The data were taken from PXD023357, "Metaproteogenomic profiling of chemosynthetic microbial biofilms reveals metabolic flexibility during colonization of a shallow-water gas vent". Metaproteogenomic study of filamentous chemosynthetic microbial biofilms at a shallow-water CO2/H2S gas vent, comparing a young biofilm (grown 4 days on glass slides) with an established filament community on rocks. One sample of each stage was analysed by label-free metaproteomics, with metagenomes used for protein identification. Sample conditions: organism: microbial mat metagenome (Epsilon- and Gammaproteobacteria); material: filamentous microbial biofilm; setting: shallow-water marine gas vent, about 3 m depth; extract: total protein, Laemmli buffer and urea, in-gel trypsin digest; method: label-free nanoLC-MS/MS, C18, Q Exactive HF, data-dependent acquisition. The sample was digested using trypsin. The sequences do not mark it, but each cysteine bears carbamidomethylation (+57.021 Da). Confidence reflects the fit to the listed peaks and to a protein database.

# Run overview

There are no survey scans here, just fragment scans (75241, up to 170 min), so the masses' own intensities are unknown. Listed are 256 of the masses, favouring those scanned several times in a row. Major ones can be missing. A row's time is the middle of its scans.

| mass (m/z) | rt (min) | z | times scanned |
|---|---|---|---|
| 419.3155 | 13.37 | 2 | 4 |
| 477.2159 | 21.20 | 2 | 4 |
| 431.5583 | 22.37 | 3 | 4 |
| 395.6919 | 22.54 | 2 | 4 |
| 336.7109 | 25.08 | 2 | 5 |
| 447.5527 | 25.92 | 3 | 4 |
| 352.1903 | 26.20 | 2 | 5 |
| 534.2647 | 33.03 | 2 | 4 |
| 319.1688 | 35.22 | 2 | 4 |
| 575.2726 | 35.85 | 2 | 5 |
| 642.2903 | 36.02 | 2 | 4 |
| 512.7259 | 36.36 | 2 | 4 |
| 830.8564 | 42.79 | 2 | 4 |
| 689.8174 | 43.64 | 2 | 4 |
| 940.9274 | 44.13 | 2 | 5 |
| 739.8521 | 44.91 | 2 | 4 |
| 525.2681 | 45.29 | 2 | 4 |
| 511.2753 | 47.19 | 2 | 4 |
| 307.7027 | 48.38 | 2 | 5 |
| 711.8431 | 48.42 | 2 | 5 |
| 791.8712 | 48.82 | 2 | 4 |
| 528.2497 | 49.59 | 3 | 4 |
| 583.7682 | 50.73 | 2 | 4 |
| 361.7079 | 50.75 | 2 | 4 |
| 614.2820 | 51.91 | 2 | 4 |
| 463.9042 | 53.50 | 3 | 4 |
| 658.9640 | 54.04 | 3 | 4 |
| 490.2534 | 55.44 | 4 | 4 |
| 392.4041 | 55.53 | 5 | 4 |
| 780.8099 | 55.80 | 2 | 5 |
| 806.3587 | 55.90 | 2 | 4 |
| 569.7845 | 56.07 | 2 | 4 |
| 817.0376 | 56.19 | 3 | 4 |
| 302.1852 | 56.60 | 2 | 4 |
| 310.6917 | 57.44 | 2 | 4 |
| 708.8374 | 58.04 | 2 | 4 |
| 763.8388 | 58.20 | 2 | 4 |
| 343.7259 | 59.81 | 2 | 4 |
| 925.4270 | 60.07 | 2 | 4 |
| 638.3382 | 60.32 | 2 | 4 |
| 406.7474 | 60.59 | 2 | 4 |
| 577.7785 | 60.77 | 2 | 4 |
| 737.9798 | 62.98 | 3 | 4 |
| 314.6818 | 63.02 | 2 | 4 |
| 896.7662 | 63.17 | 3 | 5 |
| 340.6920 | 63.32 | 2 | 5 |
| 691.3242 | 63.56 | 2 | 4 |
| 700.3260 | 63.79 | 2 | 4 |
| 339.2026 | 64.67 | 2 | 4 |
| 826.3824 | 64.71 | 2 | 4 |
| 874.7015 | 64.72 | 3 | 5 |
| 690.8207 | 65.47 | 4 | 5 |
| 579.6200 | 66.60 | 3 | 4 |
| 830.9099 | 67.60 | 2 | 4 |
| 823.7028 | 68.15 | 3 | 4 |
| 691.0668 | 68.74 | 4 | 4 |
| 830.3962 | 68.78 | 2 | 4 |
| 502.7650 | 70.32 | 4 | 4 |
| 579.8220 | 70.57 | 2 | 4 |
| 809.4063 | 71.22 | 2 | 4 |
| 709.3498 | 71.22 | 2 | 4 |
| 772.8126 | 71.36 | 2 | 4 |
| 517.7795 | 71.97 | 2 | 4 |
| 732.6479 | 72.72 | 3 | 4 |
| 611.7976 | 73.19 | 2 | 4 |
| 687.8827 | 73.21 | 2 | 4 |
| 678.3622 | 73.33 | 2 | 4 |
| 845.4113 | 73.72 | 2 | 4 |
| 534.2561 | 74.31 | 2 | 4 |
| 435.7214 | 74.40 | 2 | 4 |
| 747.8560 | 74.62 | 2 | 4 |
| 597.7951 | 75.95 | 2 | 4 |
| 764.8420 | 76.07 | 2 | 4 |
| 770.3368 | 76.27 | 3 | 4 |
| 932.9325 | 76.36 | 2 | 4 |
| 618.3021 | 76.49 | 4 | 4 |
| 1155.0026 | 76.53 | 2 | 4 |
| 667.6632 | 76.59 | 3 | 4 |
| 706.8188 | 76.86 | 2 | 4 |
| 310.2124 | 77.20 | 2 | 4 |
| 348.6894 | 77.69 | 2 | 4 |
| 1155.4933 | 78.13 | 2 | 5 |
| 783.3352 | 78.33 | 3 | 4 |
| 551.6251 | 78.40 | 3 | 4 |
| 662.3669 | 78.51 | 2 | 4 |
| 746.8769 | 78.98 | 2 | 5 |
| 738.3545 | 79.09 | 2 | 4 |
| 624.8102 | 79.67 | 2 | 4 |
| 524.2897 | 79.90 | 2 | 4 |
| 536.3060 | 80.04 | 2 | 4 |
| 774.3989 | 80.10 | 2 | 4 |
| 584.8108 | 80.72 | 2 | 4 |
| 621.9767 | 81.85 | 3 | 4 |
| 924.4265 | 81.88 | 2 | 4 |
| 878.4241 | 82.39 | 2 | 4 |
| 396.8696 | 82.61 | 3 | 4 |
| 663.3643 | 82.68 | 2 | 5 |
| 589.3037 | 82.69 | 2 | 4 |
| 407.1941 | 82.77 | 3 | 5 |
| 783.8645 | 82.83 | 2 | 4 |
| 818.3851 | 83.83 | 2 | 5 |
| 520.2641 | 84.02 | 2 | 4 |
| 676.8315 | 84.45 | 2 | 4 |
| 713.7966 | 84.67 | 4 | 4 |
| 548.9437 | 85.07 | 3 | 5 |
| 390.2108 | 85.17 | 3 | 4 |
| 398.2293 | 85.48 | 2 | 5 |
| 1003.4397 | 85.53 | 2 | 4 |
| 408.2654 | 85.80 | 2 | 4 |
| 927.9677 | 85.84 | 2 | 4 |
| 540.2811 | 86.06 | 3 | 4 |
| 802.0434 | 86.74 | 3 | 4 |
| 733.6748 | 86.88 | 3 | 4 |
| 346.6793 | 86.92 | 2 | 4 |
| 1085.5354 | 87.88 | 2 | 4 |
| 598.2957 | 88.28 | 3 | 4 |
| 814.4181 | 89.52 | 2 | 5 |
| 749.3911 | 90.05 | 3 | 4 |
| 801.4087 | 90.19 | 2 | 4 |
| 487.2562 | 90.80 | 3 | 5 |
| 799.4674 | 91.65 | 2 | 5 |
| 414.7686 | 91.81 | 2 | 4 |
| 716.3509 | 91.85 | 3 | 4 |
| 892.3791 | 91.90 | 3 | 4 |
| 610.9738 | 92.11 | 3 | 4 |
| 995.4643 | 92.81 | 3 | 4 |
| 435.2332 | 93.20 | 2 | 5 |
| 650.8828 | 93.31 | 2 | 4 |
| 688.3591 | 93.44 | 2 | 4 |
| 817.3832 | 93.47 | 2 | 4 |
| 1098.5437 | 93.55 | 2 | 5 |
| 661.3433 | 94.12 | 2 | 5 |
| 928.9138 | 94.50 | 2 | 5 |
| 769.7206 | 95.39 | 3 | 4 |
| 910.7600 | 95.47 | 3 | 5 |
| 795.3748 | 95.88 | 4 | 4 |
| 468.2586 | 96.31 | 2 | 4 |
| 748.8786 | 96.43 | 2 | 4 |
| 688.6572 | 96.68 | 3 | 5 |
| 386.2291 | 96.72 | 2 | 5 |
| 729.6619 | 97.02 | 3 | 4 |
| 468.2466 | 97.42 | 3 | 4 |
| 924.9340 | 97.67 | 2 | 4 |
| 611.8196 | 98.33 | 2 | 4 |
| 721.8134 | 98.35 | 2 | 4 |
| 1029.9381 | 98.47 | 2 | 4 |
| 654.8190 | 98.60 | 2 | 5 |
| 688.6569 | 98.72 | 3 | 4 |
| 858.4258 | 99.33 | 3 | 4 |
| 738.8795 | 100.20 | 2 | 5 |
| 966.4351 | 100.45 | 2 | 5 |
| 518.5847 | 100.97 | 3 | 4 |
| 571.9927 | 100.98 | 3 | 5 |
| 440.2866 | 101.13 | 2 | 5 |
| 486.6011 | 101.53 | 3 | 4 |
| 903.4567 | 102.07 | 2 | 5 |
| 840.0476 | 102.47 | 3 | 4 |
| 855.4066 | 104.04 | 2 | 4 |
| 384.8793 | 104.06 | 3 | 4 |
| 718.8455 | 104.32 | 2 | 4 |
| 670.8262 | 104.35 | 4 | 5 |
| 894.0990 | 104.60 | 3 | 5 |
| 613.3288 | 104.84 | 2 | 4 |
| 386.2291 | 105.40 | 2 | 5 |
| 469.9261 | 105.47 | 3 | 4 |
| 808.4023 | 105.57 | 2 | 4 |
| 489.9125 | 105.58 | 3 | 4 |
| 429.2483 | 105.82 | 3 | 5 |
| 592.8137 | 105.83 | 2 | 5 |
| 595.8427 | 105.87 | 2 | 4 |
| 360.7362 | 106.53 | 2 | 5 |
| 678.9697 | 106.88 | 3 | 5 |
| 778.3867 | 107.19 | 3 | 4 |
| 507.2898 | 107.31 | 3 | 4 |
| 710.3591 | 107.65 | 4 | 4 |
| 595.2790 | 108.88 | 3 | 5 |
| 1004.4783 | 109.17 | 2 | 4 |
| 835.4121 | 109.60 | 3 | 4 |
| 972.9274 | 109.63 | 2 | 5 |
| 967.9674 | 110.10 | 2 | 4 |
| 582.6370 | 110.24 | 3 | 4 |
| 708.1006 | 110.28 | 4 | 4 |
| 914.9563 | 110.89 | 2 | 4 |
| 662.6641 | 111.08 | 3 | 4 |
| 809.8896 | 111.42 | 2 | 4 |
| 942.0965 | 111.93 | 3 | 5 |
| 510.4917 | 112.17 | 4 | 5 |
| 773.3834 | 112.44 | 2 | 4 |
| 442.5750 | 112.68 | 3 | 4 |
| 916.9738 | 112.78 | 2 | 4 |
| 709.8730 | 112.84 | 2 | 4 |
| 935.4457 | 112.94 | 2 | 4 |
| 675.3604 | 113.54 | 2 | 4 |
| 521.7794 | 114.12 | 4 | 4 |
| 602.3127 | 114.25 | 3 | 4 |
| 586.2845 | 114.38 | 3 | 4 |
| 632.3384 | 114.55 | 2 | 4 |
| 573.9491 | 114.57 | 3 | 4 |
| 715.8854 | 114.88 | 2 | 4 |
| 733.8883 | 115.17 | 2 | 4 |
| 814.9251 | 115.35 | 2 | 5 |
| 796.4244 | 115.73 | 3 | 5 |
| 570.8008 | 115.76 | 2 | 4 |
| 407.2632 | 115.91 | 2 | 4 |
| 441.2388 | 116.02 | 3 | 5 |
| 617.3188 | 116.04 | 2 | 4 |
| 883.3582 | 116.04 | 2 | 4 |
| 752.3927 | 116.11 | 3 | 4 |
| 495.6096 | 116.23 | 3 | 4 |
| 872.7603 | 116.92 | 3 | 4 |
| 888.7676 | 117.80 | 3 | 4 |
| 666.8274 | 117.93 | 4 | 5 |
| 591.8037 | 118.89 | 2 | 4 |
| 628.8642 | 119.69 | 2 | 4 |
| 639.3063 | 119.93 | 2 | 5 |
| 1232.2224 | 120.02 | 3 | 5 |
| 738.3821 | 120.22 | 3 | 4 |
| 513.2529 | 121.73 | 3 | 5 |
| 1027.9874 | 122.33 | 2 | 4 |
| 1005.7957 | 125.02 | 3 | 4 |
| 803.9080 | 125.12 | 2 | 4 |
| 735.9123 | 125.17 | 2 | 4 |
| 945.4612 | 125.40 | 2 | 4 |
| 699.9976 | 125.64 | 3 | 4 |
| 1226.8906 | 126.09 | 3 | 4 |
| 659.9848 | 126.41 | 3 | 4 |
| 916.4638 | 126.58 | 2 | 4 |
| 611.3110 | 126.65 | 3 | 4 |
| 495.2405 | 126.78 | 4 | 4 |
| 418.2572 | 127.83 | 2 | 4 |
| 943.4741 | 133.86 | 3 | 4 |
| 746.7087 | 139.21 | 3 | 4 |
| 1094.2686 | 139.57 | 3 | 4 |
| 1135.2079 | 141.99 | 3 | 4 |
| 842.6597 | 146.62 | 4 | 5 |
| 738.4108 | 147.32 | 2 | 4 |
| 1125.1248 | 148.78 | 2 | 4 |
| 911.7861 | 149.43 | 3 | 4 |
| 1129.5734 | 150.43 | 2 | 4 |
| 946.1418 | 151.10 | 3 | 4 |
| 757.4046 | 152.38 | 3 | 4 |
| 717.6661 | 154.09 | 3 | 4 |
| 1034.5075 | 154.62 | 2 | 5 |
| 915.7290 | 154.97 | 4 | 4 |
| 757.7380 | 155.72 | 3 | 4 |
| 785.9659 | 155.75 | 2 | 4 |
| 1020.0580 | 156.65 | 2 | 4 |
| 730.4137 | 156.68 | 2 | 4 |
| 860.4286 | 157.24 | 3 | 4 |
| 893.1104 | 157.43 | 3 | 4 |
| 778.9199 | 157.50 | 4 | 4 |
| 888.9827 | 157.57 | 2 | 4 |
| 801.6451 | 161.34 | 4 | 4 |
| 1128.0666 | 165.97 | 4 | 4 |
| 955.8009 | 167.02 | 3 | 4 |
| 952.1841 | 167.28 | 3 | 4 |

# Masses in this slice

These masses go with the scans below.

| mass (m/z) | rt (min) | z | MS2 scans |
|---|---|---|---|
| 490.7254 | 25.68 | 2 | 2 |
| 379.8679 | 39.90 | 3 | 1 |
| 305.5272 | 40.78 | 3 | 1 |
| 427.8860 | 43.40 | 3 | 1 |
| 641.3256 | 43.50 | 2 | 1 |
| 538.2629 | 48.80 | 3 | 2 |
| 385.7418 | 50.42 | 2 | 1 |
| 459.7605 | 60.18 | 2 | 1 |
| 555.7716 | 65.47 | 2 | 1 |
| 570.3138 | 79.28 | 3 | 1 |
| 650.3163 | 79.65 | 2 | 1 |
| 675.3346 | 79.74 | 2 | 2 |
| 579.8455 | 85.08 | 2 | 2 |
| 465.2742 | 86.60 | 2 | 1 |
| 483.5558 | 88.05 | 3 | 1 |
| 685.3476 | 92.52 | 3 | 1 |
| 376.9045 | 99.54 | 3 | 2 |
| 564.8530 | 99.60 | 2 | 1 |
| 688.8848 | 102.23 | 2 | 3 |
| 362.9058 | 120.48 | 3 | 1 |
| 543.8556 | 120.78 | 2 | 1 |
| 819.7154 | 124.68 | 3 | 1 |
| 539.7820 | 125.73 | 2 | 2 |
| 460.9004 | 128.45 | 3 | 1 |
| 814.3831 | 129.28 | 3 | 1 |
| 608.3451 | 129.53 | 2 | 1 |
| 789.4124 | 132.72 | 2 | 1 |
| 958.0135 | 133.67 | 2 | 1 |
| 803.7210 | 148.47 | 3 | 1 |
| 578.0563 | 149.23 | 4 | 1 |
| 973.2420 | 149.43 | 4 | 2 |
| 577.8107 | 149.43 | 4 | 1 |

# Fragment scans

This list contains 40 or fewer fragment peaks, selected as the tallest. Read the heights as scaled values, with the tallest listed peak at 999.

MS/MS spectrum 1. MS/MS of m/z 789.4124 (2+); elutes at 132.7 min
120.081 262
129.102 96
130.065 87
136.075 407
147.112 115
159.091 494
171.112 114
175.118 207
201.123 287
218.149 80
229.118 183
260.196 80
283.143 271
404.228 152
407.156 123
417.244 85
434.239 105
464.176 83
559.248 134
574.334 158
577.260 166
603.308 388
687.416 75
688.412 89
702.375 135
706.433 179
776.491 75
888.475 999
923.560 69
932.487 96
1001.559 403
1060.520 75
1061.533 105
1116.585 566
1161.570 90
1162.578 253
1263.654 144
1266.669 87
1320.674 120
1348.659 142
Annotated peaks: y1 +R 175.118; y3 +LE 417.244; y5 +GE 603.308; y6 +V 702.375; y8 +VS 888.475; y9 +I 1001.559; y10 +D 1116.585; y11 +F 1263.654; y12 +G 1320.674; b2 +LG 171.112; b6 577.260; b12 1161.570; b6-H2O 559.248; internal DI-CO 201.123; internal DI 229.118; internal SGFD 407.156; imm F 120.081
Shortlist:
1. LGSGFDIVSVGELER, probability 0.99

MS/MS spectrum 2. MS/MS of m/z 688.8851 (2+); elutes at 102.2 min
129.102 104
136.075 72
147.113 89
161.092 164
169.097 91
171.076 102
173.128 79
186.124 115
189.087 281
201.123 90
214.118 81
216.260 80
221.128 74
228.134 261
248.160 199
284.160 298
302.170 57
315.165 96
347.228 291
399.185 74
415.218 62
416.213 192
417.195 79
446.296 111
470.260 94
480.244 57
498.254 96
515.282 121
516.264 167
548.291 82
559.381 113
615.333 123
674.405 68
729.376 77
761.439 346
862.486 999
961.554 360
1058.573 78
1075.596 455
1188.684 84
Annotated peaks: y1 +K 147.113; y2 +T 248.160; y3 +V 347.228; y4 +V 446.296; y5 +L 559.381; y6 +D 674.405; y7 +S 761.439; y8 +T 862.486; y9 +V 961.554; y10 +N 1075.596; y11 +L 1188.684; b2 +TS 189.087; b3 +L 302.170; b4 +N 416.213; b5 +V 515.282; y1-H2O 129.102; y10-NH3 1058.573; b2-H2O 171.076; b3-H2O 284.160; b4-NH3 399.185; b5-NH3 498.254; a2 161.092; internal SL-CO 173.128; internal NV-CO 186.124; internal SL 201.123; internal NV 214.118; internal LN 228.134; internal SLN 315.165; internal SDLV 415.218; internal TSDL 417.195
Shortlist:
1. TSLNVTSDLVVTK, probability 0.99

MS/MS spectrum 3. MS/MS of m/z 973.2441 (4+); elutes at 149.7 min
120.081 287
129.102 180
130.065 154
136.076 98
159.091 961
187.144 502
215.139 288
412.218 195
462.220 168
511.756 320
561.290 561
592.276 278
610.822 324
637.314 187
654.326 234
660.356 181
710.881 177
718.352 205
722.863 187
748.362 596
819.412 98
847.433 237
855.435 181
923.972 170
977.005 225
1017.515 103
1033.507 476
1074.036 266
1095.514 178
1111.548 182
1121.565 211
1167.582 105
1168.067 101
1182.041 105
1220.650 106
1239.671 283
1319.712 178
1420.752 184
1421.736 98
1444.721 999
Annotated peaks: y5 592.276; y7 +GV 748.362; y8 +V 847.433; y9 +W 1033.507; y13 1444.721; y13++ 722.863; b8++ 462.220; b9++ +V 511.756; b10 +V 1121.565; b10++ 561.290; b11 +V 1220.650; b11++ 610.822; b12 +V 1319.712; b12++ 660.356; b13 +T 1420.752; b13++ 710.881; b17++ 923.972; b19++ +WN 1074.036; y1-H2O 129.102; internal VTPN 412.218; imm W 159.091
Shortlist:
1. KWLGN(deam)GHEVVVVTPNSQWNWIPSNIWVGVGQMEK, probability 0.80
2. something unlisted, probability 0.20

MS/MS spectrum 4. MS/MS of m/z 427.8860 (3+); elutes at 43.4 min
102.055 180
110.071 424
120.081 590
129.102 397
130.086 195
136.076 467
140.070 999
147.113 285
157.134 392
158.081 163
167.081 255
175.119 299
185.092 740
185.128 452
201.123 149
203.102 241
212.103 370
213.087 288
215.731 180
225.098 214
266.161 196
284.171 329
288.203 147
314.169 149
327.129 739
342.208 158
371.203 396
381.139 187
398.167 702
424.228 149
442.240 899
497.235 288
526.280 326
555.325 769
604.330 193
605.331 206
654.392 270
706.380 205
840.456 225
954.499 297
Annotated peaks: y1 +K 147.113; y2 +H 284.171; y3 +S 371.203; y4 +A 442.240; y5 +L 555.325; y6 +V 654.392; y8 +DA 840.456; y9 +N 954.499; y10++ +P 526.280; y1-H2O 129.102; y1-NH3 130.086; y2-H2O 266.161; y4-H2O 424.228; b2-H2O 213.087; a1 102.055; a2 203.102; internal PND 327.129; internal PNDA 398.167; internal PNDAV 497.235; imm H 110.071
Shortlist:
1. ETPNDAVLASHK, probability 0.99

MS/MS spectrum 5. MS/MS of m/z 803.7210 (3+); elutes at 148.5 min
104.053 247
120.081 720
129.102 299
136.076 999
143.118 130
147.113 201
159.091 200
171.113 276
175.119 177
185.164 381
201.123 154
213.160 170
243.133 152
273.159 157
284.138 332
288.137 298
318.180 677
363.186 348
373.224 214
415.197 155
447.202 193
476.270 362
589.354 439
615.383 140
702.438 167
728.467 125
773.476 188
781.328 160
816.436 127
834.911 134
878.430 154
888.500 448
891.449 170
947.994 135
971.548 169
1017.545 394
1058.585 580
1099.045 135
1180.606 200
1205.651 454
Annotated peaks: y1 +K 147.113; y3 +SE 363.186; y4 +I 476.270; y5 +I 589.354; y6 +I 702.438; y7 +A 773.476; y8 +D 888.500; y9 +E 1017.545; y10 +Y 1180.606; b2 +VA 171.113; b3 +F 318.180; y1-H2O 129.102; a2 143.118; internal IS 201.123; internal PW 284.138; internal PWY 447.202; internal PWYGYN 781.328; imm M 104.053; imm F 120.081; imm Y 136.076; imm W 159.091
Shortlist:
1. VAFMPWYGYNYEDAIIISEK, probability 0.99

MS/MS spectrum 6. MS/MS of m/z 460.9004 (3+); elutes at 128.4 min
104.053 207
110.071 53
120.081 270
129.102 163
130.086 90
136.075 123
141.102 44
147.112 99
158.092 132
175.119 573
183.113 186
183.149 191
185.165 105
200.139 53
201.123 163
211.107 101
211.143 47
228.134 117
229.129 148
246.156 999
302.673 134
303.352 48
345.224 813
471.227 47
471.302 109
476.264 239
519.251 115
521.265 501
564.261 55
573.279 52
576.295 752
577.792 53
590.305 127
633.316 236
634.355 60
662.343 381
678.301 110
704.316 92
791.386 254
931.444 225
Annotated peaks: -
Shortlist: unassigned

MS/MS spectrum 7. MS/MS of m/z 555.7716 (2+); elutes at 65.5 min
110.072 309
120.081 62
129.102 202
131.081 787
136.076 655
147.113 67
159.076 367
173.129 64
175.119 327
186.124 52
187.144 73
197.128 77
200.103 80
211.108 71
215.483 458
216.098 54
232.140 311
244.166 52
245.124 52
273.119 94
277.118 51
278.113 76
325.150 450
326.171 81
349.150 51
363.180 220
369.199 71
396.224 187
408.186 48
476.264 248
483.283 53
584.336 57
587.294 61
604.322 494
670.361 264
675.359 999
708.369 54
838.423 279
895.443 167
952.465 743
Annotated peaks: y1 +R 175.119; y2 +G 232.140; y3 +M 363.180; y4 +I 476.264; y5 +Q 604.322; y6 +A 675.359; y7 +Y 838.423; y8 +G 895.443; y9 +G 952.465; b2 +SA 159.076; b3 +G 216.098; b4 +G 273.119; y5-NH3 587.294; a2 131.081; a4 245.124; internal AQ 200.103; internal GGY 278.113; internal AGGY 349.150; imm Y 136.076
Shortlist:
1. SAGGYAQIMGR, probability 0.99

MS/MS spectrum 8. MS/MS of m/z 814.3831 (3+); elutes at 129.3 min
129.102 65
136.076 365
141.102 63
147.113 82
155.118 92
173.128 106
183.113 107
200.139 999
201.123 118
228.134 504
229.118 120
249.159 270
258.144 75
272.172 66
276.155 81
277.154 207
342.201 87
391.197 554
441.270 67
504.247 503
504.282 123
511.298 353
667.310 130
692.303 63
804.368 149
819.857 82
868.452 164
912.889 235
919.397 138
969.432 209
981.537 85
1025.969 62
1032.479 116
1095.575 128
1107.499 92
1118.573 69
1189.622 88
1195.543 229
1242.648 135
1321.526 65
Annotated peaks: y1 +K 147.113; y2 +E 276.155; y4 +PM 504.247; y5 +Y 667.310; y6 +H 804.368; y7 +D 919.397; y8 +I 1032.479; y9 +Y 1195.543; y14++ 819.857; y16++ +GE 912.889; y18++ +IL 1025.969; y19++ +Y 1107.499; b2 +NI 228.134; b3 +Y 391.197; b4 +I 504.282; y1-H2O 129.102; y2-H2O 258.144; a2 200.139; internal ID-CO 201.123; internal ID 229.118; internal IY-CO 249.159; internal IY 277.154; imm Y 136.076
Shortlist:
1. NIYILGEDDGGVYIDHYPMEK, probability 0.99

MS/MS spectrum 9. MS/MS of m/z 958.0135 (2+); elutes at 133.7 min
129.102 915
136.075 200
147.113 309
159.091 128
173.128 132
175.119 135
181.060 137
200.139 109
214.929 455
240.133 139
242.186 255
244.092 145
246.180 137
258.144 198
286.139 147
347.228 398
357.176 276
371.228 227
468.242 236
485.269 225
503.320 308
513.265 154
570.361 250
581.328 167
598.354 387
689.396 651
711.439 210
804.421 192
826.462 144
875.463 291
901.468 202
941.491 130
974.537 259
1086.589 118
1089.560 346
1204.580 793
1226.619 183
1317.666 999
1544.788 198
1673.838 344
Annotated peaks: y1 +K 147.113; y2 +V 246.180; y3 +T 347.228; y5 +GV 503.320; y6 +W 689.396; y7 +D 804.421; y8 +A 875.463; y9 +V 974.537; y10 +D 1089.560; y11 +D 1204.580; y12 +I 1317.666; y14 +NI 1544.788; y15 +E 1673.838; y16++ +K 901.468; b2 +LK 242.186; b3 +E 371.228; b4 +N 485.269; b5 +I 598.354; b6 +I 711.439; b7 +D 826.462; b8 +D 941.491; b11 +VAD 1226.619; y1-H2O 129.102; b4-NH3 468.242; b5-NH3 581.328; a5 570.361; internal KE-H2O 240.133; internal EN 244.092; internal KE 258.144; internal DVA 286.139; internal ENI 357.176; imm W 159.091
Shortlist:
1. LKENIIDDVADWGVTVK, probability 0.99

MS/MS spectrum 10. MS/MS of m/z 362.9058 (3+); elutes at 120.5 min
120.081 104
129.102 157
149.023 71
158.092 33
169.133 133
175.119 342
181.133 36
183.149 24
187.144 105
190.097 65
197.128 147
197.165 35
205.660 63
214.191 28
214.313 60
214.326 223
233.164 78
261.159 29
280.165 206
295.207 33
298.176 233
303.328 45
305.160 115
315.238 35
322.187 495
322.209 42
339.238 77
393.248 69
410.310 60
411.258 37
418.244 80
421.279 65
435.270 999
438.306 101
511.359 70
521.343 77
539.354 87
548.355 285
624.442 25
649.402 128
Annotated peaks: y1 +R 175.119; y2 +F 322.187; y3 +L 435.270; y4 +I 548.355; y5 +T 649.402; b3 +KIP 339.238; b4 +V 438.306; b5 +T 539.354; y1-NH3 158.092; y2-NH3 305.160; y3-NH3 418.244; b3-NH3 322.209; b4-NH3 421.279; b5-H2O 521.343; a2 214.191; a4 410.310; a5 511.359; internal PV-CO 169.133; internal PV 197.128; internal LF-CO 233.164; internal LF 261.159; internal PVT-H2O 280.165; internal PVT 298.176; internal IPVT 411.258; imm F 120.081
Shortlist:
1. KIPVTILFR, probability 0.99

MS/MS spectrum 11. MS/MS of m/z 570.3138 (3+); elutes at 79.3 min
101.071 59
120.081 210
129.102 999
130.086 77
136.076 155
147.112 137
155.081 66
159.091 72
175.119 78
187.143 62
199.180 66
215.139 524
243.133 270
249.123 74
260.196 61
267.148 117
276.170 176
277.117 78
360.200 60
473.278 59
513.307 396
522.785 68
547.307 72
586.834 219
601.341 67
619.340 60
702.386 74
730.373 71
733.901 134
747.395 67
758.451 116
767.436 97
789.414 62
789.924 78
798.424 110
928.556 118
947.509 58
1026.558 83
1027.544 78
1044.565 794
Annotated peaks: y1 +K 147.112; y5 619.340; y6 +Q 747.395; y8 +SI 947.509; y9 +P 1044.565; y9++ 522.785; y10++ +K 586.834; y12++ +FF 733.901; y13++ +E 798.424; b2 +IE 243.133; y1-H2O 129.102; y1-NH3 130.086; y6-NH3 730.373; y9-H2O 1026.558; y9-NH3 1027.544; y13-H2O++ 789.414; a2 215.139; internal EF-CO 249.123; internal FK 276.170; internal EF 277.117; imm Q 101.071; imm F 120.081
Shortlist:
1. IEFFKPSIQENTKK, probability 0.99

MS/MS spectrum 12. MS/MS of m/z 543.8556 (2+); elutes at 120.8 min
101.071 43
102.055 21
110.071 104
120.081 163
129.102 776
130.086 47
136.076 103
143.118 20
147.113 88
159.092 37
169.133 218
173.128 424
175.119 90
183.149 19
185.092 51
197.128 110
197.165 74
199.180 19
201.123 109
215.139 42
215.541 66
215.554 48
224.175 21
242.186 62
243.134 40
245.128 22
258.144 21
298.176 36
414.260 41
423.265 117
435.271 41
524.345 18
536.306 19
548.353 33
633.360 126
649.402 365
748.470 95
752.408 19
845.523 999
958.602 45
Same neutral mass as scan 10, at another charge and at about the same time. Shared peaks include that scan's y1, y3, y4 and y5.
Annotated peaks: y1 +R 175.119; y3 +LF 435.271; y4 +I 548.353; y5 +T 649.402; y6 +V 748.470; y7 +P 845.523; y7++ 423.265; y8 +I 958.602; b2 +KI 242.186; y7-H2O++ 414.260; b2-H2O 224.175; internal PV-CO 169.133; internal VT-CO 173.128; internal PV 197.128; internal VT 201.123; internal TI 215.139; internal PVT 298.176; internal PVTIL 524.345; imm F 120.081
Shortlist:
1. KIPVTILFR, probability 0.99

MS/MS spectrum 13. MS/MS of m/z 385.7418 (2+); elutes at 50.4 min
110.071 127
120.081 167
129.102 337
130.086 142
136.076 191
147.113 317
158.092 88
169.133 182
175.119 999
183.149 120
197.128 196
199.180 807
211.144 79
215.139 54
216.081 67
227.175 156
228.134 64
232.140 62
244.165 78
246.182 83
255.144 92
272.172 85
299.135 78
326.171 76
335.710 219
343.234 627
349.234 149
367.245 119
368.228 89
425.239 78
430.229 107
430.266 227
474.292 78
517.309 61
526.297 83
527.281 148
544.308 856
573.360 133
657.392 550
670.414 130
Annotated peaks: y1 +K 147.113; y4 +VPS 430.266; y5 +N 544.308; y6 +I 657.392; b2 +II 227.175; y1-H2O 129.102; y1-NH3 130.086; y5-H2O 526.297; y5-NH3 527.281; a2 199.180
Shortlist:
1. IINVPSK, probability 0.15
2. LLNAP(ox)VK, probability 0.15
3. LINAP(ox)VK, probability 0.15
4. something unlisted, probability 0.55

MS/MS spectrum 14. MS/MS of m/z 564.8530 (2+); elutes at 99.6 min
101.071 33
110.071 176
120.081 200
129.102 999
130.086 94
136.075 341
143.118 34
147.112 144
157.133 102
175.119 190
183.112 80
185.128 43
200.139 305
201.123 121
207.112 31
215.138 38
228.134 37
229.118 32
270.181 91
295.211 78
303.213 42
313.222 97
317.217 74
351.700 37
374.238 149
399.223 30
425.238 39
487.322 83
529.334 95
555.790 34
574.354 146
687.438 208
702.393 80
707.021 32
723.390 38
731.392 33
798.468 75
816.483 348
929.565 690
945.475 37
Annotated peaks: y1 +K 147.112; y3 +GI 317.217; y4 +G 374.238; y5 +L 487.322; y6 +S 574.354; y7 +L 687.438; y8 +E 816.483; y9 +L 929.565; y10++ +K 529.334; b2 +AK 200.139; b3 +L 313.222; y1-H2O 129.102; y1-NH3 130.086; y8-H2O 798.468; b2-NH3 183.112; b3-H2O 295.211; b4-NH3 425.238; internal LS 201.123; internal LGG 228.134
Shortlist:
1. AKLELSLGGIK, probability 0.99

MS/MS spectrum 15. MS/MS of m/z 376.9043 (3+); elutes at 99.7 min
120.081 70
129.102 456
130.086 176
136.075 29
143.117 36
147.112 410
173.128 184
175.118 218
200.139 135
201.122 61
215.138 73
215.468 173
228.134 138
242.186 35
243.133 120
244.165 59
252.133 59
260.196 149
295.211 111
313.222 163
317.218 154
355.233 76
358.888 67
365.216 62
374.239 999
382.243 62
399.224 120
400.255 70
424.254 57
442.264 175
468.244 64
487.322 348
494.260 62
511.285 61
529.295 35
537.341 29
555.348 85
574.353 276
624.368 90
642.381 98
Same neutral mass as scan 14, in a different charge state and at about the same time. The peaks in common include that scan's b2, b3, y1, y3, y4, y5 and y6.
Annotated peaks: y1 +K 147.112; y2 +I 260.196; y3 +G 317.218; y4 +G 374.239; y5 +L 487.322; y5++ 244.165; y6 +S 574.353; b2 +AK 200.139; b3 +L 313.222; b4 +E 442.264; b5 +L 555.348; b6 +S 642.381; y1-H2O 129.102; y1-NH3 130.086; y2-H2O 242.186; b3-H2O 295.211; b4-H2O 424.254; b5-H2O 537.341; b6-H2O 624.368; internal LS-CO 173.128; internal LS 201.122; internal LE-CO 215.138; internal LGG 228.134; internal LE 243.133
Shortlist:
1. AKLELSLGGIK, probability 0.99

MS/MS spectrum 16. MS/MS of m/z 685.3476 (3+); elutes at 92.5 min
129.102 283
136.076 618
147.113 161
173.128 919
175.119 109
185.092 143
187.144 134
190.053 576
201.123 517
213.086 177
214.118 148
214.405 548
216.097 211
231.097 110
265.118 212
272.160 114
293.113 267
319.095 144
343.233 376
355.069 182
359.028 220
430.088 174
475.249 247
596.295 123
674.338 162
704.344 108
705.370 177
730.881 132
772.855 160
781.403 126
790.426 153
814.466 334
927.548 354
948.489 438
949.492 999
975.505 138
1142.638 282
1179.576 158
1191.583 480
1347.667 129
Annotated peaks: y1 +K 147.113; y7 790.426; y9 +NA 975.505; y11 +SE 1191.583; y11++ 596.295; y13 +GV 1347.667; y13++ 674.338; y14++ +L 730.881; y15++ +T 781.403; b2 +SL 201.123; y1-H2O 129.102; a2 173.128; internal TLG 272.160; imm Y 136.076
Shortlist:
1. SLYETLGVSENASADEIKK, probability 0.90

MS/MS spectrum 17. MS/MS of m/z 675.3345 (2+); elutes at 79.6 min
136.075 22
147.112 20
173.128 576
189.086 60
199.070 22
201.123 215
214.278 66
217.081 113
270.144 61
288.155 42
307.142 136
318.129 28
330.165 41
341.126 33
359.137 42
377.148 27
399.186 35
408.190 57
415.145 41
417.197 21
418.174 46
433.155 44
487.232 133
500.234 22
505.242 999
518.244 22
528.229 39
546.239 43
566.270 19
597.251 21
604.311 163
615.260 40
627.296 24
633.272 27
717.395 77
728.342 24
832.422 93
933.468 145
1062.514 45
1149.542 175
Annotated peaks: -
Shortlist: unidentified

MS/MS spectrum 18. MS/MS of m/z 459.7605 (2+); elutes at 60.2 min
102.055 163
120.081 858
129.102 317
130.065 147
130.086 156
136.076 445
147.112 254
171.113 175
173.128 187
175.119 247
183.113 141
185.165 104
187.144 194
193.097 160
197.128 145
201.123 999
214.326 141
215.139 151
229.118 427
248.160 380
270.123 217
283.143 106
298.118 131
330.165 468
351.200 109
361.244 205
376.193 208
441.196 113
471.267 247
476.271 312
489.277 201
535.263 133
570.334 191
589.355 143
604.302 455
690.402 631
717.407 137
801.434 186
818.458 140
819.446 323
Annotated peaks: y1 +K 147.112; y2 +T 248.160; y3 +I 361.244; y4 +D 476.271; y5 +L 589.355; y6 +T 690.402; y7 +E 819.446; b2 +VE 229.118; b3 +T 330.165; y1-H2O 129.102; y1-NH3 130.086; y7-H2O 801.434; a2 201.123; internal TL-CO 187.144; internal TL-H2O 197.128; internal TL 215.139; imm E 102.055
Shortlist:
1. VETLDITK, probability 0.99

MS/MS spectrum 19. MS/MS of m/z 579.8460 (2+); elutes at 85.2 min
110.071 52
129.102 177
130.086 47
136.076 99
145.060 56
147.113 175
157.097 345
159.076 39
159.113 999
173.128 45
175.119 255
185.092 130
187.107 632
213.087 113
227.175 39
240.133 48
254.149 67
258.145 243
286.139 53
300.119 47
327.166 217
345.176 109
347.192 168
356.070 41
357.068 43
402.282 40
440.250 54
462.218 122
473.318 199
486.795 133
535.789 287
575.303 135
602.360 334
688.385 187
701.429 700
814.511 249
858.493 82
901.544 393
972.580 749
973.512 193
Annotated peaks: y1 +R 175.119; y3 +VK 402.282; y4 +A 473.318; y5 +E 602.360; y6 +V 701.429; y7 +I 814.511; y8 +S 901.544; y9 +A 972.580; y9++ 486.795; b2 +SV 187.107; b3 +A 258.145; b4 +S 345.176; b3-H2O 240.133; b4-H2O 327.166; b5-H2O 440.250; a2 159.113; internal AS 159.076
Shortlist:
1. SVASIVEAVKR, probability 0.99

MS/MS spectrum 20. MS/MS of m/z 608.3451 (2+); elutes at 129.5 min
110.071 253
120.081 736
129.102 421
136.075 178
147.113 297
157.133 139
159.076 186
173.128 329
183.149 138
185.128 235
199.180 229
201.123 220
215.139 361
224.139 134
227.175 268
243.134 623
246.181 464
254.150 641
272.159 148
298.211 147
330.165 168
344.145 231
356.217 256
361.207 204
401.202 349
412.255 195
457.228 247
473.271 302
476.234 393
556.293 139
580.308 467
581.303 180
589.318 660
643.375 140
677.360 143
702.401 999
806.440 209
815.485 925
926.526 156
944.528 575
Annotated peaks: y1 +K 147.113; y2 +V 246.181; y3 +D 361.207; y4 +S(fo) 476.234; y5 +I 589.318; y6 +I 702.401; y7 +I 815.485; y8 +E 944.528; b2 +AS 159.076; b3 +L 272.159; b4 +E 401.202; y1-H2O 129.102; b3-H2O 254.150; internal SL-CO 173.128; internal II-CO 199.180; internal SL 201.123; internal LE-CO 215.139; internal II 227.175; internal LE 243.134; internal SLE 330.165; internal IS(fo)D 344.145; internal LEI 356.217; internal IIS(fo)D 457.228
Shortlist:
1. ASLEIIIS(fo)DVK, probability 0.90

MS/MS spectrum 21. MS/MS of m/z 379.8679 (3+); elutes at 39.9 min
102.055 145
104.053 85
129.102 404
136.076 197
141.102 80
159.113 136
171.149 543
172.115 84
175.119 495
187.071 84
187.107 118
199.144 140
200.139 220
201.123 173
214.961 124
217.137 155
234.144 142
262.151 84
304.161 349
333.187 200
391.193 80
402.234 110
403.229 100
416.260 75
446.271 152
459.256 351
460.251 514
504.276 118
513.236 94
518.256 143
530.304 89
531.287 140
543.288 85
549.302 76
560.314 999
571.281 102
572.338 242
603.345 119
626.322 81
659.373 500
Annotated peaks: y1 +R 175.119; y2 +E 304.161; y3 +V 403.229; y4 +G 460.251; b5 549.302; y5-H2O 571.281; b5-H2O 531.287; imm E 102.055; imm Y 136.076
Shortlist:
1. KISYGEGVER, probability 0.99

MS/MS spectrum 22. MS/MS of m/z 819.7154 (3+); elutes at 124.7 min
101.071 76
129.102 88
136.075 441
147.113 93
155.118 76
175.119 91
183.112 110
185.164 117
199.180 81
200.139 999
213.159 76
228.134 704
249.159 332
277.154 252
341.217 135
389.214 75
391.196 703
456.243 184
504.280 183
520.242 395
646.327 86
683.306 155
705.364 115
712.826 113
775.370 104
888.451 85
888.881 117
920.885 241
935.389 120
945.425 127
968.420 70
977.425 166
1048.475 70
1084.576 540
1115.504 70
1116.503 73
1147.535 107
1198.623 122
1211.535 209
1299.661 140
Relative to scan 8, this peptide measures about 16.00 Da heavier. Shared peaks include scan 8's b2, b3, b4 and y1. Moved by the same mass: that scan's y4 to 520.242, y5 to 683.306, y7 to 935.389, y8 to 1048.475, y9 to 1211.535.
Annotated peaks: y1 +K 147.113; y4 +PM(ox)E 520.242; y5 +Y 683.306; y7 +DH 935.389; y8 +I 1048.475; y9 +Y 1211.535; y12++ +GGV 712.826; y16++ 920.885; y17++ +L 977.425; y19++ +YI 1115.504; b2 +NI 228.134; b3 +Y 391.196; b4 +I 504.280; b11 1147.535; y1-H2O 129.102; y4-CH4SO 456.243; y16-CH4SO++ 888.881; y17-CH4SO++ 945.425; y17-H2O++ 968.420; a2 200.139; internal IY-CO 249.159; internal IY 277.154; imm Y 136.075
Shortlist:
1. NIYILGEDDGGVYIDHYPM(ox)EK, probability 0.99

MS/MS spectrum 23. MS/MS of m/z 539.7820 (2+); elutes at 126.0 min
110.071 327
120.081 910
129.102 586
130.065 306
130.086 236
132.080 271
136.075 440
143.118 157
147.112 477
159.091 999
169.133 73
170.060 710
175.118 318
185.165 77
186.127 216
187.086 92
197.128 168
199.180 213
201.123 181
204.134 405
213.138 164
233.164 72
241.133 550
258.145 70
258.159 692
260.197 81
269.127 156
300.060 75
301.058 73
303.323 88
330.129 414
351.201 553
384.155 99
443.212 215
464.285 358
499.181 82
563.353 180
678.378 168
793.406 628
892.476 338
Annotated peaks: -
Shortlist: no peptide assigned

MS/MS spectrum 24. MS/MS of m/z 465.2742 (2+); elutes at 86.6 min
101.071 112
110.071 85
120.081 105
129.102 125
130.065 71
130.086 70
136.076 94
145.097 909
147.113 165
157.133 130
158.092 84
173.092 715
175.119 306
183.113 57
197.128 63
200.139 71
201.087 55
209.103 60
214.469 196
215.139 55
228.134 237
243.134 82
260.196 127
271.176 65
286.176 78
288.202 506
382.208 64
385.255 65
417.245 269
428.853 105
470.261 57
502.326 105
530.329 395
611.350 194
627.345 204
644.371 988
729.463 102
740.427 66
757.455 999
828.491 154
Annotated peaks: y1 +R 175.119; y3 +E(me)V 417.245; y4 +I 530.329; y5 +N 644.371; y6 +L 757.455; y7 +A 828.491; b2 +TA 173.092; b3 +L 286.176; y1-NH3 158.092; y5-NH3 627.345; y6-NH3 740.427; b4-H2O 382.208; a2 145.097; internal LN-CO 200.139; internal E(me)V-CO 215.139; internal LN 228.134; internal E(me)V 243.134; internal NIE(me)V 470.261
Shortlist:
1. TALNIE(me)VR, probability 0.75
2. something unlisted, probability 0.25

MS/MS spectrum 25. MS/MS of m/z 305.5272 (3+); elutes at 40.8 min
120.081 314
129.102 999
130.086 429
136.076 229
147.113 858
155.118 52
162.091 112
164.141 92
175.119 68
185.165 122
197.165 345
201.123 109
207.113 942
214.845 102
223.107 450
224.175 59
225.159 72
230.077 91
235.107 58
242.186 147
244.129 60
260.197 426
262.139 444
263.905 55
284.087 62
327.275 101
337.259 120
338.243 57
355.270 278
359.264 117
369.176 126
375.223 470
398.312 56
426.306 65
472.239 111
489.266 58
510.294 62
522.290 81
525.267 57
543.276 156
Annotated peaks: y1 +K 147.113; y2 +L 260.197; y3 +D 375.223; y4 +N 489.266; b2 +KI 242.186; b3 +L 355.270; b4 +A 426.306; y1-H2O 129.102; y1-NH3 130.086; y4-NH3 472.239; y5-NH3 543.276; b2-H2O 224.175; b2-NH3 225.159; b3-H2O 337.259; b3-NH3 338.243; a3 327.275; a4 398.312
Shortlist:
1. KILANDLK, probability 0.99

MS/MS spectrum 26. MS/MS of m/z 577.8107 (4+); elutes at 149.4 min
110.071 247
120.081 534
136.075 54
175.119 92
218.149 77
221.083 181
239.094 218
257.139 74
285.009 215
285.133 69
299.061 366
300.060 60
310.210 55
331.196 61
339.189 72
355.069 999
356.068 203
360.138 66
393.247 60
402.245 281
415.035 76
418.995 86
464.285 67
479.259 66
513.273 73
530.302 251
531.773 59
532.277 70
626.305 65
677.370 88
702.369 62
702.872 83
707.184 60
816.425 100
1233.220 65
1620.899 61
Annotated peaks: y1 +R 175.119; y3 +NI 402.245; y4 +Q 530.302; y5 +F 677.370; y5++ 339.189; b2 +HF 285.133; b5 +INN 626.305; b9++ 531.773; b12++ +ILD 702.369; b14++ +LD 816.425; y4-NH3 513.273; a2 257.139; internal HILD 479.259; imm H 110.071; imm F 120.081; b9++ M+1 532.277; b12++ M+1 702.872
Shortlist:
1. HFINNVVTHILDLDFQNIR, probability 0.45
2. HFLNNVVTHILDLDFQNIR, probability 0.45

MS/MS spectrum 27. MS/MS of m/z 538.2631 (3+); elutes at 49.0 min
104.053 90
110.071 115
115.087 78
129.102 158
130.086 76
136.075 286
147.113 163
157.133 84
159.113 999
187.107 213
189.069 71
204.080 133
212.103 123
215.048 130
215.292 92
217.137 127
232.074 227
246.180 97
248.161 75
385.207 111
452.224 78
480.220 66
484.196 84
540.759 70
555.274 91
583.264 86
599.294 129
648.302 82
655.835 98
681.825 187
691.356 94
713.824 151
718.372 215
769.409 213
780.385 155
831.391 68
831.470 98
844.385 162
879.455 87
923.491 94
Annotated peaks: y1 +K 147.113; y2 +V 246.180; y6 718.372; y11++ 599.294; y12++ +L 655.835; y13++ +A 691.356; b2 +AC 232.074; y1-H2O 129.102; y1-NH3 130.086; a2 204.080; imm H 110.071
Shortlist:
1. ACALGDGHISQQEVK, probability 0.99

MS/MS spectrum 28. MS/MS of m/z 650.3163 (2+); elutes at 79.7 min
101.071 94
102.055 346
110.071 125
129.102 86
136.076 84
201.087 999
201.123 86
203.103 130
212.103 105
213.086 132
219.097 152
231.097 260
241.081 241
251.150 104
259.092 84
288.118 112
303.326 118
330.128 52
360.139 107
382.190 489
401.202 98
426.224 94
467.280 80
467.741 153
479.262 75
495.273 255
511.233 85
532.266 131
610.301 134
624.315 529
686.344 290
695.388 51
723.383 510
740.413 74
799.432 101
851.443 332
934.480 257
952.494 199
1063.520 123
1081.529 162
Annotated peaks: y2 +EA 219.097; b3 +IMH 382.190; b4 +L 495.273; b5 +E 624.315; b6 +V 723.383; b7 +Q 851.443; b7++ 426.224; b8 +T 952.494; b9 +E 1081.529; y2-H2O 201.087; y3-H2O 330.128; b8-H2O 934.480; b8-H2O++ 467.741; b9-H2O 1063.520; b9-H2O++ 532.266; a4 467.280; a6 695.388; internal TE-CO 203.103; internal TE-H2O 213.086; internal TE 231.097; internal EE-H2O 241.081; internal HL 251.150; internal EE 259.092; internal TEE 360.139; internal HLEV 479.262; internal MHLE 511.233; imm Q 101.071; imm E 102.055; imm H 110.071
Shortlist:
1. IMHLEVQTEEA, probability 0.99

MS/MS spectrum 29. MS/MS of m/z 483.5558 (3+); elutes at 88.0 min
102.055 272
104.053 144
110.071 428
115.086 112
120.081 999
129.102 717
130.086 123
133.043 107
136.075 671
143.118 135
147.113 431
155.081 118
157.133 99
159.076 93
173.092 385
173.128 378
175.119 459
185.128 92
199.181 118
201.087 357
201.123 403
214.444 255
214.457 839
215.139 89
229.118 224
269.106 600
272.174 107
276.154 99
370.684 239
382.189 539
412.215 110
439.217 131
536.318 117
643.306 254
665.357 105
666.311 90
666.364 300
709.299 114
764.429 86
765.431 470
Annotated peaks: y1 +K 147.113; y2 +E 276.154; y3 +Y 439.217; y5 +GF 643.306; y6++ +P 370.684; b2 +MH 269.106; b3 +I 382.189; b6 +PDD 709.299; y1-H2O 129.102; y1-NH3 130.086; internal PG 155.081; imm E 102.055; imm M 104.053; imm H 110.071; imm F 120.081; imm Y 136.075
Shortlist:
1. MHIPDDPGFYEK, probability 0.95

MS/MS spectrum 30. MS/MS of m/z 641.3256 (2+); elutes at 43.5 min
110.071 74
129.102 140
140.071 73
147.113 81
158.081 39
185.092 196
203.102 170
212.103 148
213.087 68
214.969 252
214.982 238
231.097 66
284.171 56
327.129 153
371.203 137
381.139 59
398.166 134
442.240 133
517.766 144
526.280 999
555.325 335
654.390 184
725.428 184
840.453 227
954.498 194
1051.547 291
Same neutral mass as scan 4, at another charge and at about the same time. Shared peaks include scan 4's y2, y3, y4, y5, y6, y8, y9 and y10++.
Annotated peaks: y1 +K 147.113; y2 +H 284.171; y3 +S 371.203; y4 +A 442.240; y5 +L 555.325; y6 +V 654.390; y7 +A 725.428; y8 +D 840.453; y9 +N 954.498; y10 +P 1051.547; y10++ 526.280; b2 +ET 231.097; y1-H2O 129.102; y10-NH3++ 517.766; b2-H2O 213.087; a2 203.102; internal PN 212.103; internal PND 327.129; internal PNDA 398.166; imm H 110.071
Shortlist:
1. ETPNDAVLASHK, probability 0.99

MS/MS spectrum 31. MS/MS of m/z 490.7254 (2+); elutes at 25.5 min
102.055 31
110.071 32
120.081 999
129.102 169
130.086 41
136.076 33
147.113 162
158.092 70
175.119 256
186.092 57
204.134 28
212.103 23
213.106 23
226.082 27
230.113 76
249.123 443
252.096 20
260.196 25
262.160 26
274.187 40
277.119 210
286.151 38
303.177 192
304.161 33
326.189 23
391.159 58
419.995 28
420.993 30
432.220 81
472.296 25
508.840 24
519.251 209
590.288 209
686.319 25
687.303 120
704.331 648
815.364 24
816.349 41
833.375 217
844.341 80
Annotated peaks: y1 +R 175.119; y2 +Q 303.177; y3 +E 432.220; y4 +S 519.251; y5 +A 590.288; y6 +N 704.331; y7 +E 833.375; b2 +FE 277.119; b3 +N 391.159; y1-NH3 158.092; y2-NH3 286.151; y6-H2O 686.319; y6-NH3 687.303; y7-H2O 815.364; y7-NH3 816.349; a2 249.123; imm E 102.055; imm F 120.081
Shortlist:
1. FENASEQR, probability 0.99

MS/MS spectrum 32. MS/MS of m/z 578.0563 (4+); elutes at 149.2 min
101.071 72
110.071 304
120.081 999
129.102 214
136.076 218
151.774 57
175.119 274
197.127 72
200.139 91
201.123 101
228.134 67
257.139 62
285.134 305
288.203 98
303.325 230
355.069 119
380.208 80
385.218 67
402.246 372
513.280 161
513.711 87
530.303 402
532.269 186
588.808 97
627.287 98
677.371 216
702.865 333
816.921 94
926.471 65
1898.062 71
Annotated peaks: y1 +R 175.119; y2 +I 288.203; y3 +N 402.246; y4 +Q 530.303; y5 +F 677.371; b2 +HF 285.134; b5 +INN(deam) 627.287; b8 +VVT 926.471; b9++ +H 532.269; b10++ +I 588.808; b12++ +LD 702.865; b14++ +LD 816.921; y3-NH3 385.218; y4-NH3 513.280; b3-H2O 380.208; a2 257.139; internal IN-CO 200.139; internal VT 201.123; internal IN 228.134; imm Q 101.071; imm H 110.071; imm F 120.081
Shortlist:
1. HFINN(deam)VVTHILDLDFQNIR, probability 0.45
2. HFIN(deam)NVVTHILDLDFQNIR, probability 0.40
3. HFLN(deam)NVVTHILDLDFQNIR, probability 0.15

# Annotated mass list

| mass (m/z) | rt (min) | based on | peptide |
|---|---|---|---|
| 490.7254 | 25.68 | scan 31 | FENASEQR |
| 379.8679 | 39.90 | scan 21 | KISYGEGVER |
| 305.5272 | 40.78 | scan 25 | KILANDLK |
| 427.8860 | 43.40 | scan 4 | ETPNDAVLASHK |
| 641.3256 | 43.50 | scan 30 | ETPNDAVLASHK |
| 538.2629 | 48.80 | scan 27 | ACALGDGHISQQEVK |
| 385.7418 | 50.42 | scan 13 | IINVPSK (only a guess) |
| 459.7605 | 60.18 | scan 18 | VETLDITK |
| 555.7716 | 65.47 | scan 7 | SAGGYAQIMGR |
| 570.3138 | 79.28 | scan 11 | IEFFKPSIQENTKK |
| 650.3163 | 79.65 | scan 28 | IMHLEVQTEEA |
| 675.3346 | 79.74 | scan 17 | not assigned |
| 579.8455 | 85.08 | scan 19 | SVASIVEAVKR |
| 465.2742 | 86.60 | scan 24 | TALNIE(me)VR (uncertain) |
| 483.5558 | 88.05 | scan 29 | MHIPDDPGFYEK |
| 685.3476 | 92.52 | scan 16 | SLYETLGVSENASADEIKK |
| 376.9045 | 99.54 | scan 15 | AKLELSLGGIK |
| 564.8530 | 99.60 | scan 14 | AKLELSLGGIK |
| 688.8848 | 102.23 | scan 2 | TSLNVTSDLVVTK |
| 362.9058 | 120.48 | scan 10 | KIPVTILFR |
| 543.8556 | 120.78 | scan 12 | KIPVTILFR |
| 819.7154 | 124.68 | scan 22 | NIYILGEDDGGVYIDHYPM(ox)EK |
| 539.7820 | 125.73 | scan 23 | not assigned |
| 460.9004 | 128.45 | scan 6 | not assigned |
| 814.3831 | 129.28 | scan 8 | NIYILGEDDGGVYIDHYPMEK |
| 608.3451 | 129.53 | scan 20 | ASLEIIIS(fo)DVK |
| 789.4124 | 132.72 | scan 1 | LGSGFDIVSVGELER |
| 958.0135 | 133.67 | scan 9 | LKENIIDDVADWGVTVK |
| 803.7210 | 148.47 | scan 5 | VAFMPWYGYNYEDAIIISEK |
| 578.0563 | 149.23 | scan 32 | HFINN(deam)VVTHILDLDFQNIR (site uncertain) |
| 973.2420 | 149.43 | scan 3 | KWLGN(deam)GHEVVVVTPNSQWNWIPSNIWVGVGQMEK (uncertain) |
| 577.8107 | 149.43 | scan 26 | HFINNVVTHILDLDFQNIR (I or L uncertain) |